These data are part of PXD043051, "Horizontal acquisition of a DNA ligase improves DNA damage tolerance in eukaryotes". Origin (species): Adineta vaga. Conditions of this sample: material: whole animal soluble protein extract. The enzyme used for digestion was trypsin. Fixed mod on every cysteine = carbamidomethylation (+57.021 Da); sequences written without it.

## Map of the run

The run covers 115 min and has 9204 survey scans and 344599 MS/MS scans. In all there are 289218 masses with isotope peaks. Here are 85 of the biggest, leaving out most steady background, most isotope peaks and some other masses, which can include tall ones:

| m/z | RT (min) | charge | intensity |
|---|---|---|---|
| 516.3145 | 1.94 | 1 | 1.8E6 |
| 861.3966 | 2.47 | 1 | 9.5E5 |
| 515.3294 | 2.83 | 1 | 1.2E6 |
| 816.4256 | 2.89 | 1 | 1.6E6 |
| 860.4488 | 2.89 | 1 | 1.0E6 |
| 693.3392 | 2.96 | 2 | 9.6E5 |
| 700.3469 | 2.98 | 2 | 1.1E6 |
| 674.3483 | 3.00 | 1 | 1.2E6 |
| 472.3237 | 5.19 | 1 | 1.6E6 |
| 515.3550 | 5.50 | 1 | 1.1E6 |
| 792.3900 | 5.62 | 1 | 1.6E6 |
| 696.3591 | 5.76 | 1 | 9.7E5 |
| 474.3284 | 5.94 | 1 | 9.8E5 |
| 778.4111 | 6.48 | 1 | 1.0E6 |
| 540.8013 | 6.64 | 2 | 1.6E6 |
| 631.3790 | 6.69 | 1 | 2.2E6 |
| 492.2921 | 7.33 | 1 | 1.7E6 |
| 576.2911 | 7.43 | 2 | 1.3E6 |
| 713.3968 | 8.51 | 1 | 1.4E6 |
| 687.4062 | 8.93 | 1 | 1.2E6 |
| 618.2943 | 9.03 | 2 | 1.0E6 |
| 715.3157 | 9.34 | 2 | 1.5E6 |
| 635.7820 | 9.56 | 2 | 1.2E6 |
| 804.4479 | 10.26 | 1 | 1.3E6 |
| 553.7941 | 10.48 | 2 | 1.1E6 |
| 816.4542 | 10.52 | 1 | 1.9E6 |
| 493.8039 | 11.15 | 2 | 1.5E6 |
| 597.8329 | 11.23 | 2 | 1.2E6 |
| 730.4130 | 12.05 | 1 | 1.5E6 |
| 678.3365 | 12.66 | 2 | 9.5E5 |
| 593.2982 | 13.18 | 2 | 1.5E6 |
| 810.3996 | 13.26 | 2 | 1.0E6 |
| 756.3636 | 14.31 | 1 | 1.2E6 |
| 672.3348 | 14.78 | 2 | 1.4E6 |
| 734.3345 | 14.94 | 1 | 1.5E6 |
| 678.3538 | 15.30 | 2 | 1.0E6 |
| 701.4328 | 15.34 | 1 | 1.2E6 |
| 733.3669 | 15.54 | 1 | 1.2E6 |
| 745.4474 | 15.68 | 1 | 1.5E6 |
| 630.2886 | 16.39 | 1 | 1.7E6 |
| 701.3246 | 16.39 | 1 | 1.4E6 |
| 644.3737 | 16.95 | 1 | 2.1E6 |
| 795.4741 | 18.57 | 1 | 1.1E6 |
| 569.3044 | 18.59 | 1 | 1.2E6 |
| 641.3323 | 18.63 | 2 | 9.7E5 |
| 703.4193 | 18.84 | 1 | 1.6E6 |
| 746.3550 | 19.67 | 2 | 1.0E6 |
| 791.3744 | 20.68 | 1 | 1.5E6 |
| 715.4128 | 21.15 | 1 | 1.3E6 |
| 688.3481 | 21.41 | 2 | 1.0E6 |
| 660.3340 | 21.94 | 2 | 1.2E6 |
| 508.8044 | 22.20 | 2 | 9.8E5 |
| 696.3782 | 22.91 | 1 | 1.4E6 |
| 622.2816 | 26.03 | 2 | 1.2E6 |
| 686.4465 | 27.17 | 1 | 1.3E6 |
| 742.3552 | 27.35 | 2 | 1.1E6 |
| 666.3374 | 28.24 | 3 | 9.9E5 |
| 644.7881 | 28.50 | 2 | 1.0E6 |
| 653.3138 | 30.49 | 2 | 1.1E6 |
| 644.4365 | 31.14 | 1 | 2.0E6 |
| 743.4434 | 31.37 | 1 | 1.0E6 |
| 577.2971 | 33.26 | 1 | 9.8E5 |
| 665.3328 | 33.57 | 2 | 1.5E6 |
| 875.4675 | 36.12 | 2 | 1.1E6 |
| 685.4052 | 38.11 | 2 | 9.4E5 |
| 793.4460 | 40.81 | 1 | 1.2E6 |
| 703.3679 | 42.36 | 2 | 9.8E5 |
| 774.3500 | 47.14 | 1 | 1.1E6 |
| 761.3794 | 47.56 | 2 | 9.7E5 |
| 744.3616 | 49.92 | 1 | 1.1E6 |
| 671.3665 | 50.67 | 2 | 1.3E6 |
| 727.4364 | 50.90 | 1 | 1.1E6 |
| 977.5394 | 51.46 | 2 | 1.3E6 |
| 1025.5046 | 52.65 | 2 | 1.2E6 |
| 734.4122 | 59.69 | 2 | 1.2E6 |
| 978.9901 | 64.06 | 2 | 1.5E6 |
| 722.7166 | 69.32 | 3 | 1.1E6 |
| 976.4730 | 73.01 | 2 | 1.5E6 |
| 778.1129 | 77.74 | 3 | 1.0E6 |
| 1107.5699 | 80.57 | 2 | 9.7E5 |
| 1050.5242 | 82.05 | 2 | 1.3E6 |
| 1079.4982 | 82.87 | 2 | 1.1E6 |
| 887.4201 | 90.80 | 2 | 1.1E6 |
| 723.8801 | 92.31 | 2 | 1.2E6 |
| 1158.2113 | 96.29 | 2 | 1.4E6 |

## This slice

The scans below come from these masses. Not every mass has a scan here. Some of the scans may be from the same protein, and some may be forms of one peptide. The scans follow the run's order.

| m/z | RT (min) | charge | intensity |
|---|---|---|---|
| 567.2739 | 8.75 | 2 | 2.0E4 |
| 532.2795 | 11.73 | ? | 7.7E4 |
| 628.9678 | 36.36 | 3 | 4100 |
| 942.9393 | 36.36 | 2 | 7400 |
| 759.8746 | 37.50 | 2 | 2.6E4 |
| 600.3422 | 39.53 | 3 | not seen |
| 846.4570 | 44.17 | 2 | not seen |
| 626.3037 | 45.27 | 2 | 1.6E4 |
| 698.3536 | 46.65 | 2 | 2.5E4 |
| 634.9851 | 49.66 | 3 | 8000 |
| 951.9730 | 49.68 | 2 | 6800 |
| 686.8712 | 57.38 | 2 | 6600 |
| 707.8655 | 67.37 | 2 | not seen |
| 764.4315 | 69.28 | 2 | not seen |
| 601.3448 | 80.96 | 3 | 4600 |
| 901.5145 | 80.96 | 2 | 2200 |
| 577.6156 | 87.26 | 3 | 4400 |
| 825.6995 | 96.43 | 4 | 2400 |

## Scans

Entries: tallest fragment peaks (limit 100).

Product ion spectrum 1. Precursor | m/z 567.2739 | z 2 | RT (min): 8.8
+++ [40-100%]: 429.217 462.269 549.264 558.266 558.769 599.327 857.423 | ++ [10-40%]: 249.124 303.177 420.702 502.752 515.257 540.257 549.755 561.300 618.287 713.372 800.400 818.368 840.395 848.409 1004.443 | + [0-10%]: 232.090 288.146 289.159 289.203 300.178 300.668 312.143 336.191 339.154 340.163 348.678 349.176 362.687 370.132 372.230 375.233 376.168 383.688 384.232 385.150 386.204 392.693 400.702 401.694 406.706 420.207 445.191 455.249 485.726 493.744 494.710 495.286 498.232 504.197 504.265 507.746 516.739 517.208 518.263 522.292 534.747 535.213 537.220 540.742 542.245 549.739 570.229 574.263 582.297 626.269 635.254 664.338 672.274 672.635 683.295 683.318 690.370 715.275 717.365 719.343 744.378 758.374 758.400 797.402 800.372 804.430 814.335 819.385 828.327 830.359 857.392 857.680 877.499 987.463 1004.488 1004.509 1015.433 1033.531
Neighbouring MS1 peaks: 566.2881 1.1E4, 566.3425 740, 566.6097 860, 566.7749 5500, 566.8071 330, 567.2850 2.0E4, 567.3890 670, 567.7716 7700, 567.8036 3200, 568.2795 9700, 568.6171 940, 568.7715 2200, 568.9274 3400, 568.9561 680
Leading candidate: EFGSNHSSLR (0.99)
From: HEAT repeat-containing protein 1 (XAT740_LOCUS26692, A0A815AGZ2, Adineta ricciae)
Peak identities: a2 (249.12); y6-NH3^2 (348.68); y3 (375.23); y7^2 (400.70); y8-H2O^2 (420.21); y8-NH3^2 (420.70); y8^2 (429.22); y4 (462.27); y9-H2O^2 (493.74); y9^2 (502.75); b5-H2O (517.21); b5 (535.21); parent-H2O^2 (558.27); parent-H2O^2 iso1 (558.77); y5-NH3 (582.30); y5 (599.33); b6 (672.27); y6 (713.37); y7 (800.40); b8-H2O (828.33); y8-NH3 (840.40); y8 (857.42); y9-NH3 (987.46); y9 (1004.49)

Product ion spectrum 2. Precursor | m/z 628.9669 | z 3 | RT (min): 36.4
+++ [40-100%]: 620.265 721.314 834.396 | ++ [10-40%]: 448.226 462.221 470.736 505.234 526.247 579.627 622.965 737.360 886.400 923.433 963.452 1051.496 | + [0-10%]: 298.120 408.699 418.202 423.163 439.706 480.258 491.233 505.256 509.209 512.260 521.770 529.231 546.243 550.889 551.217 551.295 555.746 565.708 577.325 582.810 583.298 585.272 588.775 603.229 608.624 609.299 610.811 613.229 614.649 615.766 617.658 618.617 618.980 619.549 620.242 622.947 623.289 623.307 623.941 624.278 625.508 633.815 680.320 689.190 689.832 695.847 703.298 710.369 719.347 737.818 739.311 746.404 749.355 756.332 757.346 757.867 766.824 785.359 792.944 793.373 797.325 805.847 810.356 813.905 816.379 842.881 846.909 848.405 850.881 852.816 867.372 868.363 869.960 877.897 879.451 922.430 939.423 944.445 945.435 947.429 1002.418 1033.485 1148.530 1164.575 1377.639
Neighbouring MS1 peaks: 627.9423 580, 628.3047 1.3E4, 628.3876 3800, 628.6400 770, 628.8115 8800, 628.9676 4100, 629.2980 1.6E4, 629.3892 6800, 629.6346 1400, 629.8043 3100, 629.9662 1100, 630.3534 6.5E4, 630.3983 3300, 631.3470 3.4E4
Leading candidate: LADAHTQWQLTDSENR (0.99)
From: HEAT repeat-containing protein 1 (XAT740_LOCUS26692, A0A815AGZ2, Adineta ricciae)
Peak identities: y7-H2O^2 (408.70); y3 (418.20); b8^2 (462.22); y4 (505.23); b9^2 (526.25); y5-NH3 (603.23); b6 (609.30); y5 (620.27); parent-H2O^3 (622.97); parent-NH3^3 (623.29); y11-H2O^2 (680.32); y6-H2O (703.30); b7-H2O (719.35); y6 (721.31); b7 (737.36); y13^2 (793.37); y7-H2O (816.38); y7 (834.40); y14^2 (850.88); y15-NH3^2 (877.90); y15^2 (886.40); b8 (923.43); y8-H2O (944.45); y8-NH3 (945.44); b9-H2O (1033.49); b9 (1051.50); y9 (1148.53); b10 (1164.58); y11 (1377.64)

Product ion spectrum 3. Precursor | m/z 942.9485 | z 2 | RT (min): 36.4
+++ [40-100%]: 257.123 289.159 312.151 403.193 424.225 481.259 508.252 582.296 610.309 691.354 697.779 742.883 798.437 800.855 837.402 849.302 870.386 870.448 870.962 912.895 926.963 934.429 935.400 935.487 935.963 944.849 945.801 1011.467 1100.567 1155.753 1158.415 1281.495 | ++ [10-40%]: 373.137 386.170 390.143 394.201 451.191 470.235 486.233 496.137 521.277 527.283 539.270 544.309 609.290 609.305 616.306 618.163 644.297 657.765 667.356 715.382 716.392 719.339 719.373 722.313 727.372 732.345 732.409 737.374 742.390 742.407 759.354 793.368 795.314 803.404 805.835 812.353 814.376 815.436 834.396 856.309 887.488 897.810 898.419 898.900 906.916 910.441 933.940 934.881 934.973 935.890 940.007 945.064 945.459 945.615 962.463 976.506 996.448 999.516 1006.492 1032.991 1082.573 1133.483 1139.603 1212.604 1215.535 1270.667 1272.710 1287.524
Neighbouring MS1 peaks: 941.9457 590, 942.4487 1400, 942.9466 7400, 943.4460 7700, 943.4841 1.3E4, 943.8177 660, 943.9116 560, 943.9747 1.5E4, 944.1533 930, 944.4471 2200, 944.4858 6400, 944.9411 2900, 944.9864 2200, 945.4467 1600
Same neutral mass as scan 2, in a different charge state and at about the same time. Shared peaks include that scan's b6, y7 and y13^2.
Leading candidate: LADAHTQWQLTDSENR (0.90)
From: HEAT repeat-containing protein 1 (XAT740_LOCUS26692, A0A815AGZ2, Adineta ricciae)
Peak identities: y2 (289.16); b5 (508.25); b6 (609.31); b7-H2O (719.34); y13^2 (793.37); y7 (834.40); parent-H2O^2 (933.94); parent-NH3^2 (934.43); y8 (962.46)

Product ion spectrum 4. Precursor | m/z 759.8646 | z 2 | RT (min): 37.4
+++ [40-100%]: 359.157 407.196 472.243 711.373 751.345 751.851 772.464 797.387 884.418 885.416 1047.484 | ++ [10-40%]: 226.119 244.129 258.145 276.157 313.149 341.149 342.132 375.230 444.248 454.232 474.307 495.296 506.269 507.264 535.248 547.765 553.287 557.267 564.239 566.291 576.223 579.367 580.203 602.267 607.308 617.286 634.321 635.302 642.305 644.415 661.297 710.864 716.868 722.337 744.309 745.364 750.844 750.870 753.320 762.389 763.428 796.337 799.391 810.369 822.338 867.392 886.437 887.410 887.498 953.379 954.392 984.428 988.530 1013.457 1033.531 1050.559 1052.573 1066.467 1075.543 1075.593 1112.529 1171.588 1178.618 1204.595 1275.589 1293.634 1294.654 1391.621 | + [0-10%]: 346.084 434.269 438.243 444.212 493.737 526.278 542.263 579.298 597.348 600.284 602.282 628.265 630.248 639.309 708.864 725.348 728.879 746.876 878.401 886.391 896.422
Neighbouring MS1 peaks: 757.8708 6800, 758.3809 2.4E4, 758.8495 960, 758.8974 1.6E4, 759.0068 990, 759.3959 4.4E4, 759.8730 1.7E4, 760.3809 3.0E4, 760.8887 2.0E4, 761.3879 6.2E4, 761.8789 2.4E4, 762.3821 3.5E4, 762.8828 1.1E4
Leading candidate: KDDLYSYQVMEK (0.99)
From: HEAT repeat-containing protein 1 (XAT740_LOCUS26692, A0A815AGZ2, Adineta ricciae)
Peak identities: b2-H2O (226.12); b2 (244.13); y2-H2O (258.15); y2 (276.16); b3-H2O (341.15); b3-NH3 (342.13); b3 (359.16); y3 (407.20); a4 (444.25); b4-H2O (454.23); b4 (472.24); y4 (506.27); b9-H2O^2 (547.77); a5 (607.31); b5-H2O (617.29); y5 (634.32); b5 (635.30); b6 (722.34); parent-H2O^2 (750.84); parent-NH3^2 (751.35); parent-NH3^2 iso1 (751.85); y6 (797.39); b7-H2O (867.39); y7 (884.42); b7 (885.42); b8 (1013.46); y8 (1047.48); b9 (1112.53); y10 (1275.59)

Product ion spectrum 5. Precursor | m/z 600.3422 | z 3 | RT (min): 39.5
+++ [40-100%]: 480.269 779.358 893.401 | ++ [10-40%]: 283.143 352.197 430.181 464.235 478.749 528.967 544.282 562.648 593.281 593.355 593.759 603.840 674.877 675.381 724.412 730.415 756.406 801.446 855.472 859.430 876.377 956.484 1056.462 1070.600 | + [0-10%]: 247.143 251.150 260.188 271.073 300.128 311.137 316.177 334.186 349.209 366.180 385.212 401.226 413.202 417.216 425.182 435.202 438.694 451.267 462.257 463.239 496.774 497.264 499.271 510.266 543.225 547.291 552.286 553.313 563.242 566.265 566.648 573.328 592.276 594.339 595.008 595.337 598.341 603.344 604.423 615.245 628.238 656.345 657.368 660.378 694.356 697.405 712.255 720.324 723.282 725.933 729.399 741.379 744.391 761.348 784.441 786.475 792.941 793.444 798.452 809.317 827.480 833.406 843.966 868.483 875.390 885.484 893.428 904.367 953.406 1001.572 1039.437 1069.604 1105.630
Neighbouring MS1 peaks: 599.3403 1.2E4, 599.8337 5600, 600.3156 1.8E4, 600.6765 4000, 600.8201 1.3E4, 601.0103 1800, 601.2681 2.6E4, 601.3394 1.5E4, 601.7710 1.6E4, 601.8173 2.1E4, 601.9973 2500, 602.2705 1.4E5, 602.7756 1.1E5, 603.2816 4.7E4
Leading candidate: ITHVFVTSLAHLPAHR (0.99)
From: HEAT repeat-containing protein 1 (XAT740_LOCUS26692, A0A815AGZ2, Adineta ricciae)
Peak identities: b3-H2O (334.19); b6^2 (349.21); b3 (352.20); y7^2 (401.23); b4 (451.27); y4-H2O (462.26); y4-NH3 (463.24); y4 (480.27); y14^3 (528.97); y15^3 (562.65); y5 (593.36); parent-H2O^3 (594.34); b5 (598.34); b11^2 (603.84); b12^2 (660.38); y12^2 (674.88); b6 (697.41); y13^2 (724.41); y6 (730.42); y14-NH3^2 (784.44); y14^2 (792.94); y14^2 iso1 (793.44); b7 (798.45); y7 (801.45); b8 (885.48); y9 (1001.57); b10 (1069.60)

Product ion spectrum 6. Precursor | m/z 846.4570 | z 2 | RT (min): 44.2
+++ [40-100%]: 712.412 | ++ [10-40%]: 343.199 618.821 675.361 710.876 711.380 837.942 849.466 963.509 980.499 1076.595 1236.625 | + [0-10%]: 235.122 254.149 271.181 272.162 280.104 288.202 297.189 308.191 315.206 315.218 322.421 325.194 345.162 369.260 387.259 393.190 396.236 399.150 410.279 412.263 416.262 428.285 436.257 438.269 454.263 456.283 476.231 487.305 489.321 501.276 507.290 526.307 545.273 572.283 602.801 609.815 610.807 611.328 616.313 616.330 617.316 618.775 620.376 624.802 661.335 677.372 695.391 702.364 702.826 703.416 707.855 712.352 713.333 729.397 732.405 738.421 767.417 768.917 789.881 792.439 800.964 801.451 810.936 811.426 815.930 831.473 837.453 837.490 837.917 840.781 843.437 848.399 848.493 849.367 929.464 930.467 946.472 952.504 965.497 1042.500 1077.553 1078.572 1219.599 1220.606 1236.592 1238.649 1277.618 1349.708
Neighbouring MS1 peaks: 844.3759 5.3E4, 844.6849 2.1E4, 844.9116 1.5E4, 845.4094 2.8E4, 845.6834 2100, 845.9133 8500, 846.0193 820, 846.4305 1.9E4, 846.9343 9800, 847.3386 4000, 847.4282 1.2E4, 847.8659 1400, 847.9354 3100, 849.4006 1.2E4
Leading candidate: ASLAICLNHPQAQLR (0.99)
From: HEAT repeat-containing protein 1 (XAT740_LOCUS26692, A0A815AGZ2, Adineta ricciae)
Peak identities: b3-H2O (254.15); y2-NH3 (271.18); b3 (272.16); y2 (288.20); b4-H2O (325.19); b4 (343.20); AIC internal (345.16); y3 (416.26); a5 (428.29); b5-H2O (438.27); b5 (456.28); y4 (487.31); b6 (616.31); y10^2 (618.82); y11^2 (675.36); y6-NH3 (695.39); y12-NH3^2 (702.36); y12^2 (710.88); b7-H2O (711.38); y6 (712.41); b7 (729.40); y13^2 (767.42); y14^2 (810.94); parent-H2O^2 (837.45); parent-NH3^2 (837.94); b8 (843.44); y7 (849.47); y8-NH3 (946.47); a9 (952.50); y8 (963.51); b9 (980.50); y9 (1076.60); b10 (1077.55); y10-NH3 (1219.60); y10-NH3 iso1 (1220.61); y10 (1236.63); y11 (1349.71)

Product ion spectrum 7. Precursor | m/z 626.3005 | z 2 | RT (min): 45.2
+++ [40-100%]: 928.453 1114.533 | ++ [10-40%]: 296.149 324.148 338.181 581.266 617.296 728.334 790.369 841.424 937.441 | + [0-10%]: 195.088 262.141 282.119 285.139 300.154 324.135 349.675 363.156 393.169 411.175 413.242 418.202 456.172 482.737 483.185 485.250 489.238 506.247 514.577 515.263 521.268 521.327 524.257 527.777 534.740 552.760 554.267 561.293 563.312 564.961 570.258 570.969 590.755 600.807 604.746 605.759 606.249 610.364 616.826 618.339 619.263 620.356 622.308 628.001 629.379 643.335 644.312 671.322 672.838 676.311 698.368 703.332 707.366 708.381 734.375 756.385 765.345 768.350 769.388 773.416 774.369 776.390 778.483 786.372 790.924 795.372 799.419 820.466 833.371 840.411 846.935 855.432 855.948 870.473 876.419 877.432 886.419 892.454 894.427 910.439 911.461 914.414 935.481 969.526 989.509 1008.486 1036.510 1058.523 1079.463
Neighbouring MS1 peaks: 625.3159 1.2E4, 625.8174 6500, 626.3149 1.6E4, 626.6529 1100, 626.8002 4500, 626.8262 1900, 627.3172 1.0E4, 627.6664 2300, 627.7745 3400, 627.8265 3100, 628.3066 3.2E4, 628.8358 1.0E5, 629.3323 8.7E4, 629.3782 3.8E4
Leading candidate: HWSIFNEYR (0.99)
From: HEAT repeat-containing protein 1 (XAT740_LOCUS26692, A0A815AGZ2, Adineta ricciae)
Peak identities: a2 (296.15); b2 (324.15); y2 (338.18); b3-H2O (393.17); b3 (411.18); b4-H2O (506.25); b4 (524.26); y4 (581.27); parent-H2O^2 (617.30); a5 (643.34); b5 (671.32); y5 (728.33); b6-NH3 (768.35); y6 (841.42); a7 (886.42); y7-H2O (910.44); b7 (914.41); y7 (928.45); y8 (1114.53)

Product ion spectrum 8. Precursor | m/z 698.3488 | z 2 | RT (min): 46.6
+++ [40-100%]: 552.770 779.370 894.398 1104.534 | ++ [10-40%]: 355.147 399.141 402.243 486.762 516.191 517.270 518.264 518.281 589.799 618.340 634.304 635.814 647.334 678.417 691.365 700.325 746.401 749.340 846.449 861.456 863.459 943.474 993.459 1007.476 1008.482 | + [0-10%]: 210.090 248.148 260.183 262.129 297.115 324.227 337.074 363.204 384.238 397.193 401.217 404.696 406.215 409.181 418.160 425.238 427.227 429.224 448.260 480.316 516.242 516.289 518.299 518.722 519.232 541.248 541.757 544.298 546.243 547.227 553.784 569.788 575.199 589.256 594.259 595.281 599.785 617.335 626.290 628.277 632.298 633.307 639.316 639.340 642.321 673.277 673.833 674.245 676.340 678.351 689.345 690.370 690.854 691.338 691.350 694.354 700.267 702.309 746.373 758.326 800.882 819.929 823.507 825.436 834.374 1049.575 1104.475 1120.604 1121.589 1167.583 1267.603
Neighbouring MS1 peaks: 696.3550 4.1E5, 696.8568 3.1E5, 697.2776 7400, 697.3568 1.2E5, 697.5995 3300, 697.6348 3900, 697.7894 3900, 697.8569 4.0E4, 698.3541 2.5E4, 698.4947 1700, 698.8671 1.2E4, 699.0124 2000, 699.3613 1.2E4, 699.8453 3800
Leading candidate: KYPIDFDDNIR (0.99)
From: HEAT repeat-containing protein 1 (XAT740_LOCUS26692, A0A815AGZ2, Adineta ricciae)
Peak identities: y3-H2O (384.24); y3 (402.24); y4 (517.27); b9-NH3^2 (546.24); y9^2 (552.77); b5 (617.34); y5 (632.30); y10^2 (634.30); parent-H2O^2 (689.35); b6-H2O (746.40); y6 (779.37); y7 (894.40); y8 (1007.48); y8 iso1 (1008.48); y9 (1104.53); y10 (1267.60)

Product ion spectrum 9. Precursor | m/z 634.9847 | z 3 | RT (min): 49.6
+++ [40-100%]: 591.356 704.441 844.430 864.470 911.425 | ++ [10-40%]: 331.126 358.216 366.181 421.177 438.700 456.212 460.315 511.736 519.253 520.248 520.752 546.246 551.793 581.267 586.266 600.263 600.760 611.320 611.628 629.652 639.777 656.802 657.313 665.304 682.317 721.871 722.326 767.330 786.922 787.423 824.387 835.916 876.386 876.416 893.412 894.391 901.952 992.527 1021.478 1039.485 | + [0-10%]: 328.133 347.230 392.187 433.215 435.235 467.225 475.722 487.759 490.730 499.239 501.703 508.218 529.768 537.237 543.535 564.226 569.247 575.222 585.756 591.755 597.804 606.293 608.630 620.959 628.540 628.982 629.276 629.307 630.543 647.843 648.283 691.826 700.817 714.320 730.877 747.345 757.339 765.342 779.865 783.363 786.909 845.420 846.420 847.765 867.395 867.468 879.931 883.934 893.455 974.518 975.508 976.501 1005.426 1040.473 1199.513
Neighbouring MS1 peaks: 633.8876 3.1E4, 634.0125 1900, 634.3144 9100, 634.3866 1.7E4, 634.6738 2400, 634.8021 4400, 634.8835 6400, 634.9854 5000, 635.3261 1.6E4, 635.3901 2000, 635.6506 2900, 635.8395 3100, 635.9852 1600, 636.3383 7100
Leading candidate: TNDLHTTQQCLMLLSK (0.99)
From: HEAT repeat-containing protein 1 (XAT740_LOCUS26692, A0A815AGZ2, Adineta ricciae)
Peak identities: b3 (331.13); y3 (347.23); LML internal (358.22); DLH internal (366.18); b7^2 (392.19); b8^2 (456.21); y4 (460.32); DLHT internal (467.23); y8-H2O^2 (487.76); b9-NH3^2 (511.74); b9^2 (520.25); y9-H2O^2 (551.79); b5 (581.27); y5 (591.36); b10-NH3^2 (591.76); b10^2 (600.26); y10^2 (611.32); parent-H2O^3 (628.98); parent-NH3^3 (629.31); b11-NH3^2 (648.28); b11^2 (656.80); b6 (682.32); y6 (704.44); y12-NH3^2 (721.87); b12^2 (722.33); b7 (783.36); y13^2 (786.91); y14-NH3^2 (835.92); y14^2 (844.43); y7 (864.47); b8-H2O (893.41); b8-NH3 (894.39); b8 (911.43); y8-H2O (974.52); y8-NH3 (975.51); y8 (992.53); b9-H2O (1021.48); b9 (1039.49); b10 (1199.51)

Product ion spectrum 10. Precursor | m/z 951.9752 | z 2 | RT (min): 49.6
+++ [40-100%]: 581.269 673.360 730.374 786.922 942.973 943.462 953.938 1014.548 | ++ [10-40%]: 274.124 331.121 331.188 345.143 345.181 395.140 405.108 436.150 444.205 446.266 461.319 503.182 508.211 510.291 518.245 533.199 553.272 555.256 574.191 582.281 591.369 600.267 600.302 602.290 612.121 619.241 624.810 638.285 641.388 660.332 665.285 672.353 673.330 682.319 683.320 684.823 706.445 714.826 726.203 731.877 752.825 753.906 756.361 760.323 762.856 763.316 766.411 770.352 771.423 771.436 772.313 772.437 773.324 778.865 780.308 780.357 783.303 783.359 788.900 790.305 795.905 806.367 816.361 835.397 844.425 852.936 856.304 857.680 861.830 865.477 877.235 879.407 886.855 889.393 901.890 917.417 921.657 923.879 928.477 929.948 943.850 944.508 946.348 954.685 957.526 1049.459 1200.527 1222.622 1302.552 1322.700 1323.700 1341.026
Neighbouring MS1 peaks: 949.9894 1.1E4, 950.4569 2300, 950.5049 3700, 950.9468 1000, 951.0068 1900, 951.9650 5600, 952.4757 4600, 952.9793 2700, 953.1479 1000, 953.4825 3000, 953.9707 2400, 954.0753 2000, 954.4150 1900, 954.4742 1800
The same neutral mass as scan 9, at another charge and at about the same time. Recurring here: scan 9's b3, b5, b6, b7, b10^2, y13^2 and y14^2.
Leading candidate: TNDLHTTQQCLMLLSK (0.95)
From: HEAT repeat-containing protein 1 (XAT740_LOCUS26692, A0A815AGZ2, Adineta ricciae)
Peak identities: b3 (331.12); b4 (444.21); CLML internal (518.25); a5 (553.27); b5 (581.27); b10^2 (600.27); b6-NH3 (665.29); b6 (682.32); y12^2 (730.37); b13-NH3^2 (770.35); b13^2 (778.87); b7 (783.36); y13^2 (786.92); b14^2 (835.40); y14^2 (844.43); parent-H2O^2 (942.97); parent-NH3^2 (943.46); y11 (1322.70); y11 iso1 (1323.70)

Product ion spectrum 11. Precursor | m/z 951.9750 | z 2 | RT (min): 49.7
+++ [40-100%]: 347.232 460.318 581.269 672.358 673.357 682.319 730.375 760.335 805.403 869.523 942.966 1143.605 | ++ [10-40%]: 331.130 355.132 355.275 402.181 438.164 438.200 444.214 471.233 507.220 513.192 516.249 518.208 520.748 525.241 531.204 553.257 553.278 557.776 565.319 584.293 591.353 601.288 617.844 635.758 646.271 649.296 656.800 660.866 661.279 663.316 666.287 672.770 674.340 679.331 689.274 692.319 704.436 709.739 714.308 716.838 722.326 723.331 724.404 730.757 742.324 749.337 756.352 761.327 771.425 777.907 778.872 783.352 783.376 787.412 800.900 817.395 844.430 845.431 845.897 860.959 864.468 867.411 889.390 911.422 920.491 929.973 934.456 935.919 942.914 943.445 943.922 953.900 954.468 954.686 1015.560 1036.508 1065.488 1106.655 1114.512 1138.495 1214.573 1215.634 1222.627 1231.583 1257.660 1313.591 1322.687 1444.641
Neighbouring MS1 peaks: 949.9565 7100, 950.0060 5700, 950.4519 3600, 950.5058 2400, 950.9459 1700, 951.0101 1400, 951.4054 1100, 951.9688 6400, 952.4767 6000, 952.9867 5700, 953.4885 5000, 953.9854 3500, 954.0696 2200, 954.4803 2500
The same precursor as scan 10 and at about the same time. Shared peaks include scan 10's b4, b5, b6, b7, b13^2, y11, y12^2 and y14^2.
Leading candidate: TNDLHTTQQCLMLLSK (0.99)
From: HEAT repeat-containing protein 1 (XAT740_LOCUS26692, A0A815AGZ2, Adineta ricciae)
Peak identities: b3 (331.13); y3 (347.23); QCL internal (402.18); b4 (444.21); y4 (460.32); TQQC internal (518.21); a5 (553.28); b5 (581.27); y5 (591.35); b11^2 (656.80); b6 (682.32); y6 (704.44); b12^2 (722.33); y12^2 (730.38); y13-H2O^2 (777.91); b13^2 (778.87); b7 (783.35); y14^2 (844.43); y7 (864.47); b8 (911.42); parent-H2O^2 (942.97); parent-NH3^2 (943.45); y11 (1322.69)

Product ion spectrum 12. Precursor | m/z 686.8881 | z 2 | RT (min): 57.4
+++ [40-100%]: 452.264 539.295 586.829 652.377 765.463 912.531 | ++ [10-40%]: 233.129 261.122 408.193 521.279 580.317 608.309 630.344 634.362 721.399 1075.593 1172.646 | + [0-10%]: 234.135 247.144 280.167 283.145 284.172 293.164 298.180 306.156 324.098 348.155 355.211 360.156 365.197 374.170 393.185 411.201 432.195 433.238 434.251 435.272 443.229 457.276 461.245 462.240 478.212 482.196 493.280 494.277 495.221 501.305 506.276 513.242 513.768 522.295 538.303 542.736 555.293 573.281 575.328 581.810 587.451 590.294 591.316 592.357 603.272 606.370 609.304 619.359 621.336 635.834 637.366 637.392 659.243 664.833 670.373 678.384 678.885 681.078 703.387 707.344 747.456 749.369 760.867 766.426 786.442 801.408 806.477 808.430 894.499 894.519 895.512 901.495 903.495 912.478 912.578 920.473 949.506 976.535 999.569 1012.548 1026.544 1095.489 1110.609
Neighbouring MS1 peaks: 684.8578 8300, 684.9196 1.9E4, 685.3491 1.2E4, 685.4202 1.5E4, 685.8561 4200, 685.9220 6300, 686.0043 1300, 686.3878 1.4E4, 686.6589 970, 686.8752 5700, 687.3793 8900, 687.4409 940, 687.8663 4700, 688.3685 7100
Leading candidate: LSPYFLLSPAHK (0.99)
From: HEAT repeat-containing protein 1 (XAT740_LOCUS26692, A0A815AGZ2, Adineta ricciae)
Peak identities: PY-CO internal (233.13); PY internal (261.12); b3-H2O (280.17); y2 (284.17); b3 (298.18); PAH internal (306.16); SPY internal (348.16); y3 (355.21); PYF internal (408.19); y4-H2O (434.25); b4-H2O (443.23); y4 (452.26); b4 (461.25); SPYF internal (495.22); y5-H2O (521.28); y9^2 (538.30); y5 (539.30); a5 (580.32); y10^2 (586.83); b5-H2O (590.29); b5 (608.31); y11-H2O^2 (621.34); y11^2 (630.34); y6-H2O (634.36); y6 (652.38); parent-NH3^2 (678.38); parent-NH3^2 iso1 (678.89); b6-H2O (703.39); b6 (721.40); y7-H2O (747.46); y7 (765.46); y8-H2O (894.52); y8-NH3 (895.51); b8-H2O (903.50); y8 (912.53); y9 (1075.59); y10 (1172.65)

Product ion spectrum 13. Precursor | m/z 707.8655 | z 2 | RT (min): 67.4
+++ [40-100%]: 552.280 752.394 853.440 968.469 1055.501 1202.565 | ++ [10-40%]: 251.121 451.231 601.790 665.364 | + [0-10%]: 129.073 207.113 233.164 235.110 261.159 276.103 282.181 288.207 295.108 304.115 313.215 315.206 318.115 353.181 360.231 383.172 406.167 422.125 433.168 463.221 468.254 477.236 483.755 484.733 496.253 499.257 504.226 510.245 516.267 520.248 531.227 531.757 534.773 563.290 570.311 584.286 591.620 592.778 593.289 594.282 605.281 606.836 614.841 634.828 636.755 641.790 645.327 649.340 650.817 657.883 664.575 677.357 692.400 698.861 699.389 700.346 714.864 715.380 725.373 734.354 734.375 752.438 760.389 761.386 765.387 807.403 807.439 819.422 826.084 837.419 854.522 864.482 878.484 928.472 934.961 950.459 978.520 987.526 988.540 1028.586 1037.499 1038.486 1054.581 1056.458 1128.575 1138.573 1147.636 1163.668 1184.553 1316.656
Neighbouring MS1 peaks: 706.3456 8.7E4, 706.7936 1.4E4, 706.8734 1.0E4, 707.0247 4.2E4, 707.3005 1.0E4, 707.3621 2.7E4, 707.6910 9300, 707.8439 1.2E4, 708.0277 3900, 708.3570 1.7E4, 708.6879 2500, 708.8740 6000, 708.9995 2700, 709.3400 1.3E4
Leading candidate: VLFSDTSLTFER (0.99)
From: HEAT repeat-containing protein 1 (XAT740_LOCUS26692, A0A815AGZ2, Adineta ricciae)
Peak identities: FS-CO internal (207.11); LF-CO internal (233.16); FS internal (235.11); LF internal (261.16); SDT internal (304.12); b3 (360.23); y3 (451.23); LFSD internal (463.22); y8^2 (484.73); y4 (552.28); y10-H2O^2 (592.78); y10^2 (601.79); b6-H2O (645.33); y5 (665.36); parent-H2O^2 (698.86); y6-H2O (734.38); y6 (752.39); y7 (853.44); y8-H2O (950.46); y8 (968.47); y9-H2O (1037.50); y9-NH3 (1038.49); y9 (1055.50); y10-H2O (1184.55); y10 (1202.57)

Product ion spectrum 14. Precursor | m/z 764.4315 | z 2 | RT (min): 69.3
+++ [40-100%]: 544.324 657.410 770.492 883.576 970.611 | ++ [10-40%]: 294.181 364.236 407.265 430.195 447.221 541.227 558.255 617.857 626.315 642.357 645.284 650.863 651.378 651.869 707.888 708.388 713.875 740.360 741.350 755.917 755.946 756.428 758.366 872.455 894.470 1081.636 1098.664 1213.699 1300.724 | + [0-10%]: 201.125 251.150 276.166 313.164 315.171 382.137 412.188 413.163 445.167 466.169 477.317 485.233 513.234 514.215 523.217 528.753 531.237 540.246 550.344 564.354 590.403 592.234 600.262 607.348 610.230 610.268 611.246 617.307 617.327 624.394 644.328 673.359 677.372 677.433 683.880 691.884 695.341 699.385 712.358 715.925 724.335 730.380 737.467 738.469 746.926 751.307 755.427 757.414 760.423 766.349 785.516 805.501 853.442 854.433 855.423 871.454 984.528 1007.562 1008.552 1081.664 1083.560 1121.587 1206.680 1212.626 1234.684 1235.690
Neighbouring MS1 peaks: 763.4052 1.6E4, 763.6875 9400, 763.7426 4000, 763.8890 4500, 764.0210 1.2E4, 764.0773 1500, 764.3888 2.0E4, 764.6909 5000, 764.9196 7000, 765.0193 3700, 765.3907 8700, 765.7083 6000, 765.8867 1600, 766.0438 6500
Leading candidate: unknown

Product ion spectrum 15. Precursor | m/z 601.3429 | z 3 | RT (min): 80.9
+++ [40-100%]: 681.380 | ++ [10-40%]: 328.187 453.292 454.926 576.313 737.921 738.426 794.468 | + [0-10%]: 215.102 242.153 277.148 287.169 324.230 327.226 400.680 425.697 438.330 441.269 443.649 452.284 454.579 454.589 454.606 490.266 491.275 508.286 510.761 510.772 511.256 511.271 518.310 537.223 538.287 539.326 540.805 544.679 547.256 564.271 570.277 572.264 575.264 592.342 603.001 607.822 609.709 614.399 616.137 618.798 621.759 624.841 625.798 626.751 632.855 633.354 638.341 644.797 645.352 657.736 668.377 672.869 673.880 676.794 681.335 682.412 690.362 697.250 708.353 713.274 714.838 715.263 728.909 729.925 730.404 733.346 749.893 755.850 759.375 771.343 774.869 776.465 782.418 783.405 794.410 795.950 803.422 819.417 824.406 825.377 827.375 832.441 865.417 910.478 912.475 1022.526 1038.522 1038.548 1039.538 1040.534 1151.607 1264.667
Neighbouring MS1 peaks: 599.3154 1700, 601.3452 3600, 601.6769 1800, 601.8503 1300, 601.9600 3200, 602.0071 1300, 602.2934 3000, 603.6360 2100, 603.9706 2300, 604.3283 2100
Leading candidate: N(+0.98)VLLPLLQQHDEILR (0.98)
From: a variant or close relative of HEAT repeat-containing protein 1 (XAT740_LOCUS26692, A0A815AGZ2, Adineta ricciae)
Peak identities: b2 (215.10); LLP internal (324.23); b3 (328.19); b4 (441.27); PLLQ internal (452.28); y8-H2O^2 (510.76); y8-NH3^2 (511.26); y9^2 (576.31); y10^2 (632.86); y5 (645.35); y11-NH3^2 (672.87); y11^2 (681.38); y12-H2O^2 (728.91); y12^2 (737.92); y12^2 iso1 (738.43); y6 (782.42); y13^2 (794.47); y7 (910.48); y8 (1038.52); y9 (1151.61)

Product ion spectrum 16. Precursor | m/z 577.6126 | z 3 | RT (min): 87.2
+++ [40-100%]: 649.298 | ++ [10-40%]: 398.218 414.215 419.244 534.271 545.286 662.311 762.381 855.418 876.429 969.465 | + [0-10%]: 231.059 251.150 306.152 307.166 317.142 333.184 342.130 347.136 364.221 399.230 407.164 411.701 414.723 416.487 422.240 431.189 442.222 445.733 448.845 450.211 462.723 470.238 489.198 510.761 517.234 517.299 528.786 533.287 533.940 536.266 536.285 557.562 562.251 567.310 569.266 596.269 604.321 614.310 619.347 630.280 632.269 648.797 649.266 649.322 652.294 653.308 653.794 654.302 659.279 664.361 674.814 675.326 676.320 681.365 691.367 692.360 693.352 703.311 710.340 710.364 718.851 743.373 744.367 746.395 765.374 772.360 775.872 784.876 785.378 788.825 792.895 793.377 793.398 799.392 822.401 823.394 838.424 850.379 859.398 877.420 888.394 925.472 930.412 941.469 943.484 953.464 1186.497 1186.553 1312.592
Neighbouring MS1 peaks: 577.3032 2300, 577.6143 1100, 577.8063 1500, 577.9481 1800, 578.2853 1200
Leading candidate: no reliable match

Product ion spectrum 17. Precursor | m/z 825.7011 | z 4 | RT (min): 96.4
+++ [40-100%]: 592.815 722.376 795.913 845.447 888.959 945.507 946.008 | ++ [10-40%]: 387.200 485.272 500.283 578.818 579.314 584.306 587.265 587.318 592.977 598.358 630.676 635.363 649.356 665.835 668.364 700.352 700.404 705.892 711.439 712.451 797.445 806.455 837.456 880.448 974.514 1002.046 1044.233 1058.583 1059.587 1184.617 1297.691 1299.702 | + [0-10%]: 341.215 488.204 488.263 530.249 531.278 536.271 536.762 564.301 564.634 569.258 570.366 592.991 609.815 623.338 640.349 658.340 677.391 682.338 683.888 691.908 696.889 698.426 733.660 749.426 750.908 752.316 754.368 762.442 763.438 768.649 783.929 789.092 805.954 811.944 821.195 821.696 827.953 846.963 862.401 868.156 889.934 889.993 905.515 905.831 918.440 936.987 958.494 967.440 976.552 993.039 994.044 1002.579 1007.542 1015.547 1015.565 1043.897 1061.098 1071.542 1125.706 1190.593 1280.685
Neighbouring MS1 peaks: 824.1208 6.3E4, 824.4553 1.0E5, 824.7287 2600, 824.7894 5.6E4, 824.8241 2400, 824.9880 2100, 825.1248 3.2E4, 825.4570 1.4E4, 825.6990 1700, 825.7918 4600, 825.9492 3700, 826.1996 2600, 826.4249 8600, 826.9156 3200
Leading candidate: GLSDDIVKENLLIISVFLNNQHHLSLPDR (0.98)
From: HEAT repeat-containing protein 1 (XAT740_LOCUS26692, A0A815AGZ2, Adineta ricciae)
Peak identities: y3 (387.20); KENL internal (485.27); b5 (488.20); y4 (500.28); b10^2 (536.27); b11-NH3^2 (584.31); y5 (587.32); b11^2 (592.82); y15^3 (592.98); y16^3 (630.68); b12-H2O^2 (640.35); b12^2 (649.36); y11^2 (665.84); y17^3 (668.36); b7-H2O (682.34); b13-H2O^2 (696.89); b7 (700.35); y6 (700.40); b13^2 (705.89); y12^2 (722.38); b14^2 (762.44); y13^2 (795.91); b15-NH3^2 (797.45); b15^2 (805.95); parent-H2O^4 (821.20); y7 (837.46); y14^2 (845.45); b16-NH3^2 (846.96); y15-NH3^2 (880.45); y15^2 (888.96); y16-NH3^2 (936.99); y16^2 (945.51); y16^2 iso1 (946.01); y8 (974.51); y25^3 (976.55); y17-H2O^2 (993.04); y17^2 (1002.05); y27^3 (1043.90); y27^3 iso1 (1044.23); y18^2 (1058.58); b10 (1071.54); b11 (1184.62); b12-NH3 (1280.69); b12 (1297.69)

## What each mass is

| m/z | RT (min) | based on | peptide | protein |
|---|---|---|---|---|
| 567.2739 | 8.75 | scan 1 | EFGSNHSSLR | HEAT repeat-containing protein 1 (A0A815AGZ2) |
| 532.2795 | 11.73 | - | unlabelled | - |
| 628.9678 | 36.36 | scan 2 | LADAHTQWQLTDSENR | HEAT repeat-containing protein 1 (A0A815AGZ2) |
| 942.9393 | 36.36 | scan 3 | LADAHTQWQLTDSENR | HEAT repeat-containing protein 1 (A0A815AGZ2) |
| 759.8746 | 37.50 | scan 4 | KDDLYSYQVMEK | HEAT repeat-containing protein 1 (A0A815AGZ2) |
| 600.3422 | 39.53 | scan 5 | ITHVFVTSLAHLPAHR | HEAT repeat-containing protein 1 (A0A815AGZ2) |
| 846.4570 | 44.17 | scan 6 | ASLAICLNHPQAQLR | HEAT repeat-containing protein 1 (A0A815AGZ2) |
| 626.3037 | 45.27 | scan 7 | HWSIFNEYR | HEAT repeat-containing protein 1 (A0A815AGZ2) |
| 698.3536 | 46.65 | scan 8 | KYPIDFDDNIR | HEAT repeat-containing protein 1 (A0A815AGZ2) |
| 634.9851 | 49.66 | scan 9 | TNDLHTTQQCLMLLSK | HEAT repeat-containing protein 1 (A0A815AGZ2) |
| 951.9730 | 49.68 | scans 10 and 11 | TNDLHTTQQCLMLLSK | HEAT repeat-containing protein 1 (A0A815AGZ2) |
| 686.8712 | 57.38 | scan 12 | LSPYFLLSPAHK | HEAT repeat-containing protein 1 (A0A815AGZ2) |
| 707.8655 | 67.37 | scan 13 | VLFSDTSLTFER | HEAT repeat-containing protein 1 (A0A815AGZ2) |
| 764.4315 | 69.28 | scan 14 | unlabelled | - |
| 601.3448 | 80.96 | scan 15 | N(+0.98)VLLPLLQQHDEILR | a variant or close relative of HEAT repeat-containing protein 1 (A0A815AGZ2) |
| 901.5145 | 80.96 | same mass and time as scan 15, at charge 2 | N(+0.98)VLLPLLQQHDEILR | a variant or close relative of HEAT repeat-containing protein 1 (A0A815AGZ2) |
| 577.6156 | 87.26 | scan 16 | unlabelled | - |
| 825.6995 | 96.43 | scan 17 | GLSDDIVKENLLIISVFLNNQHHLSLPDR | HEAT repeat-containing protein 1 (A0A815AGZ2) |

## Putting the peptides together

- Scans 1, 2, 3, 4, 5, 6, 7, 8, 9, 10, 11, 12, 13, 15 and 17: 12 peptides of HEAT repeat-containing protein 1 (XAT740_LOCUS26692, A0A815AGZ2, Adineta ricciae) or of its close relatives.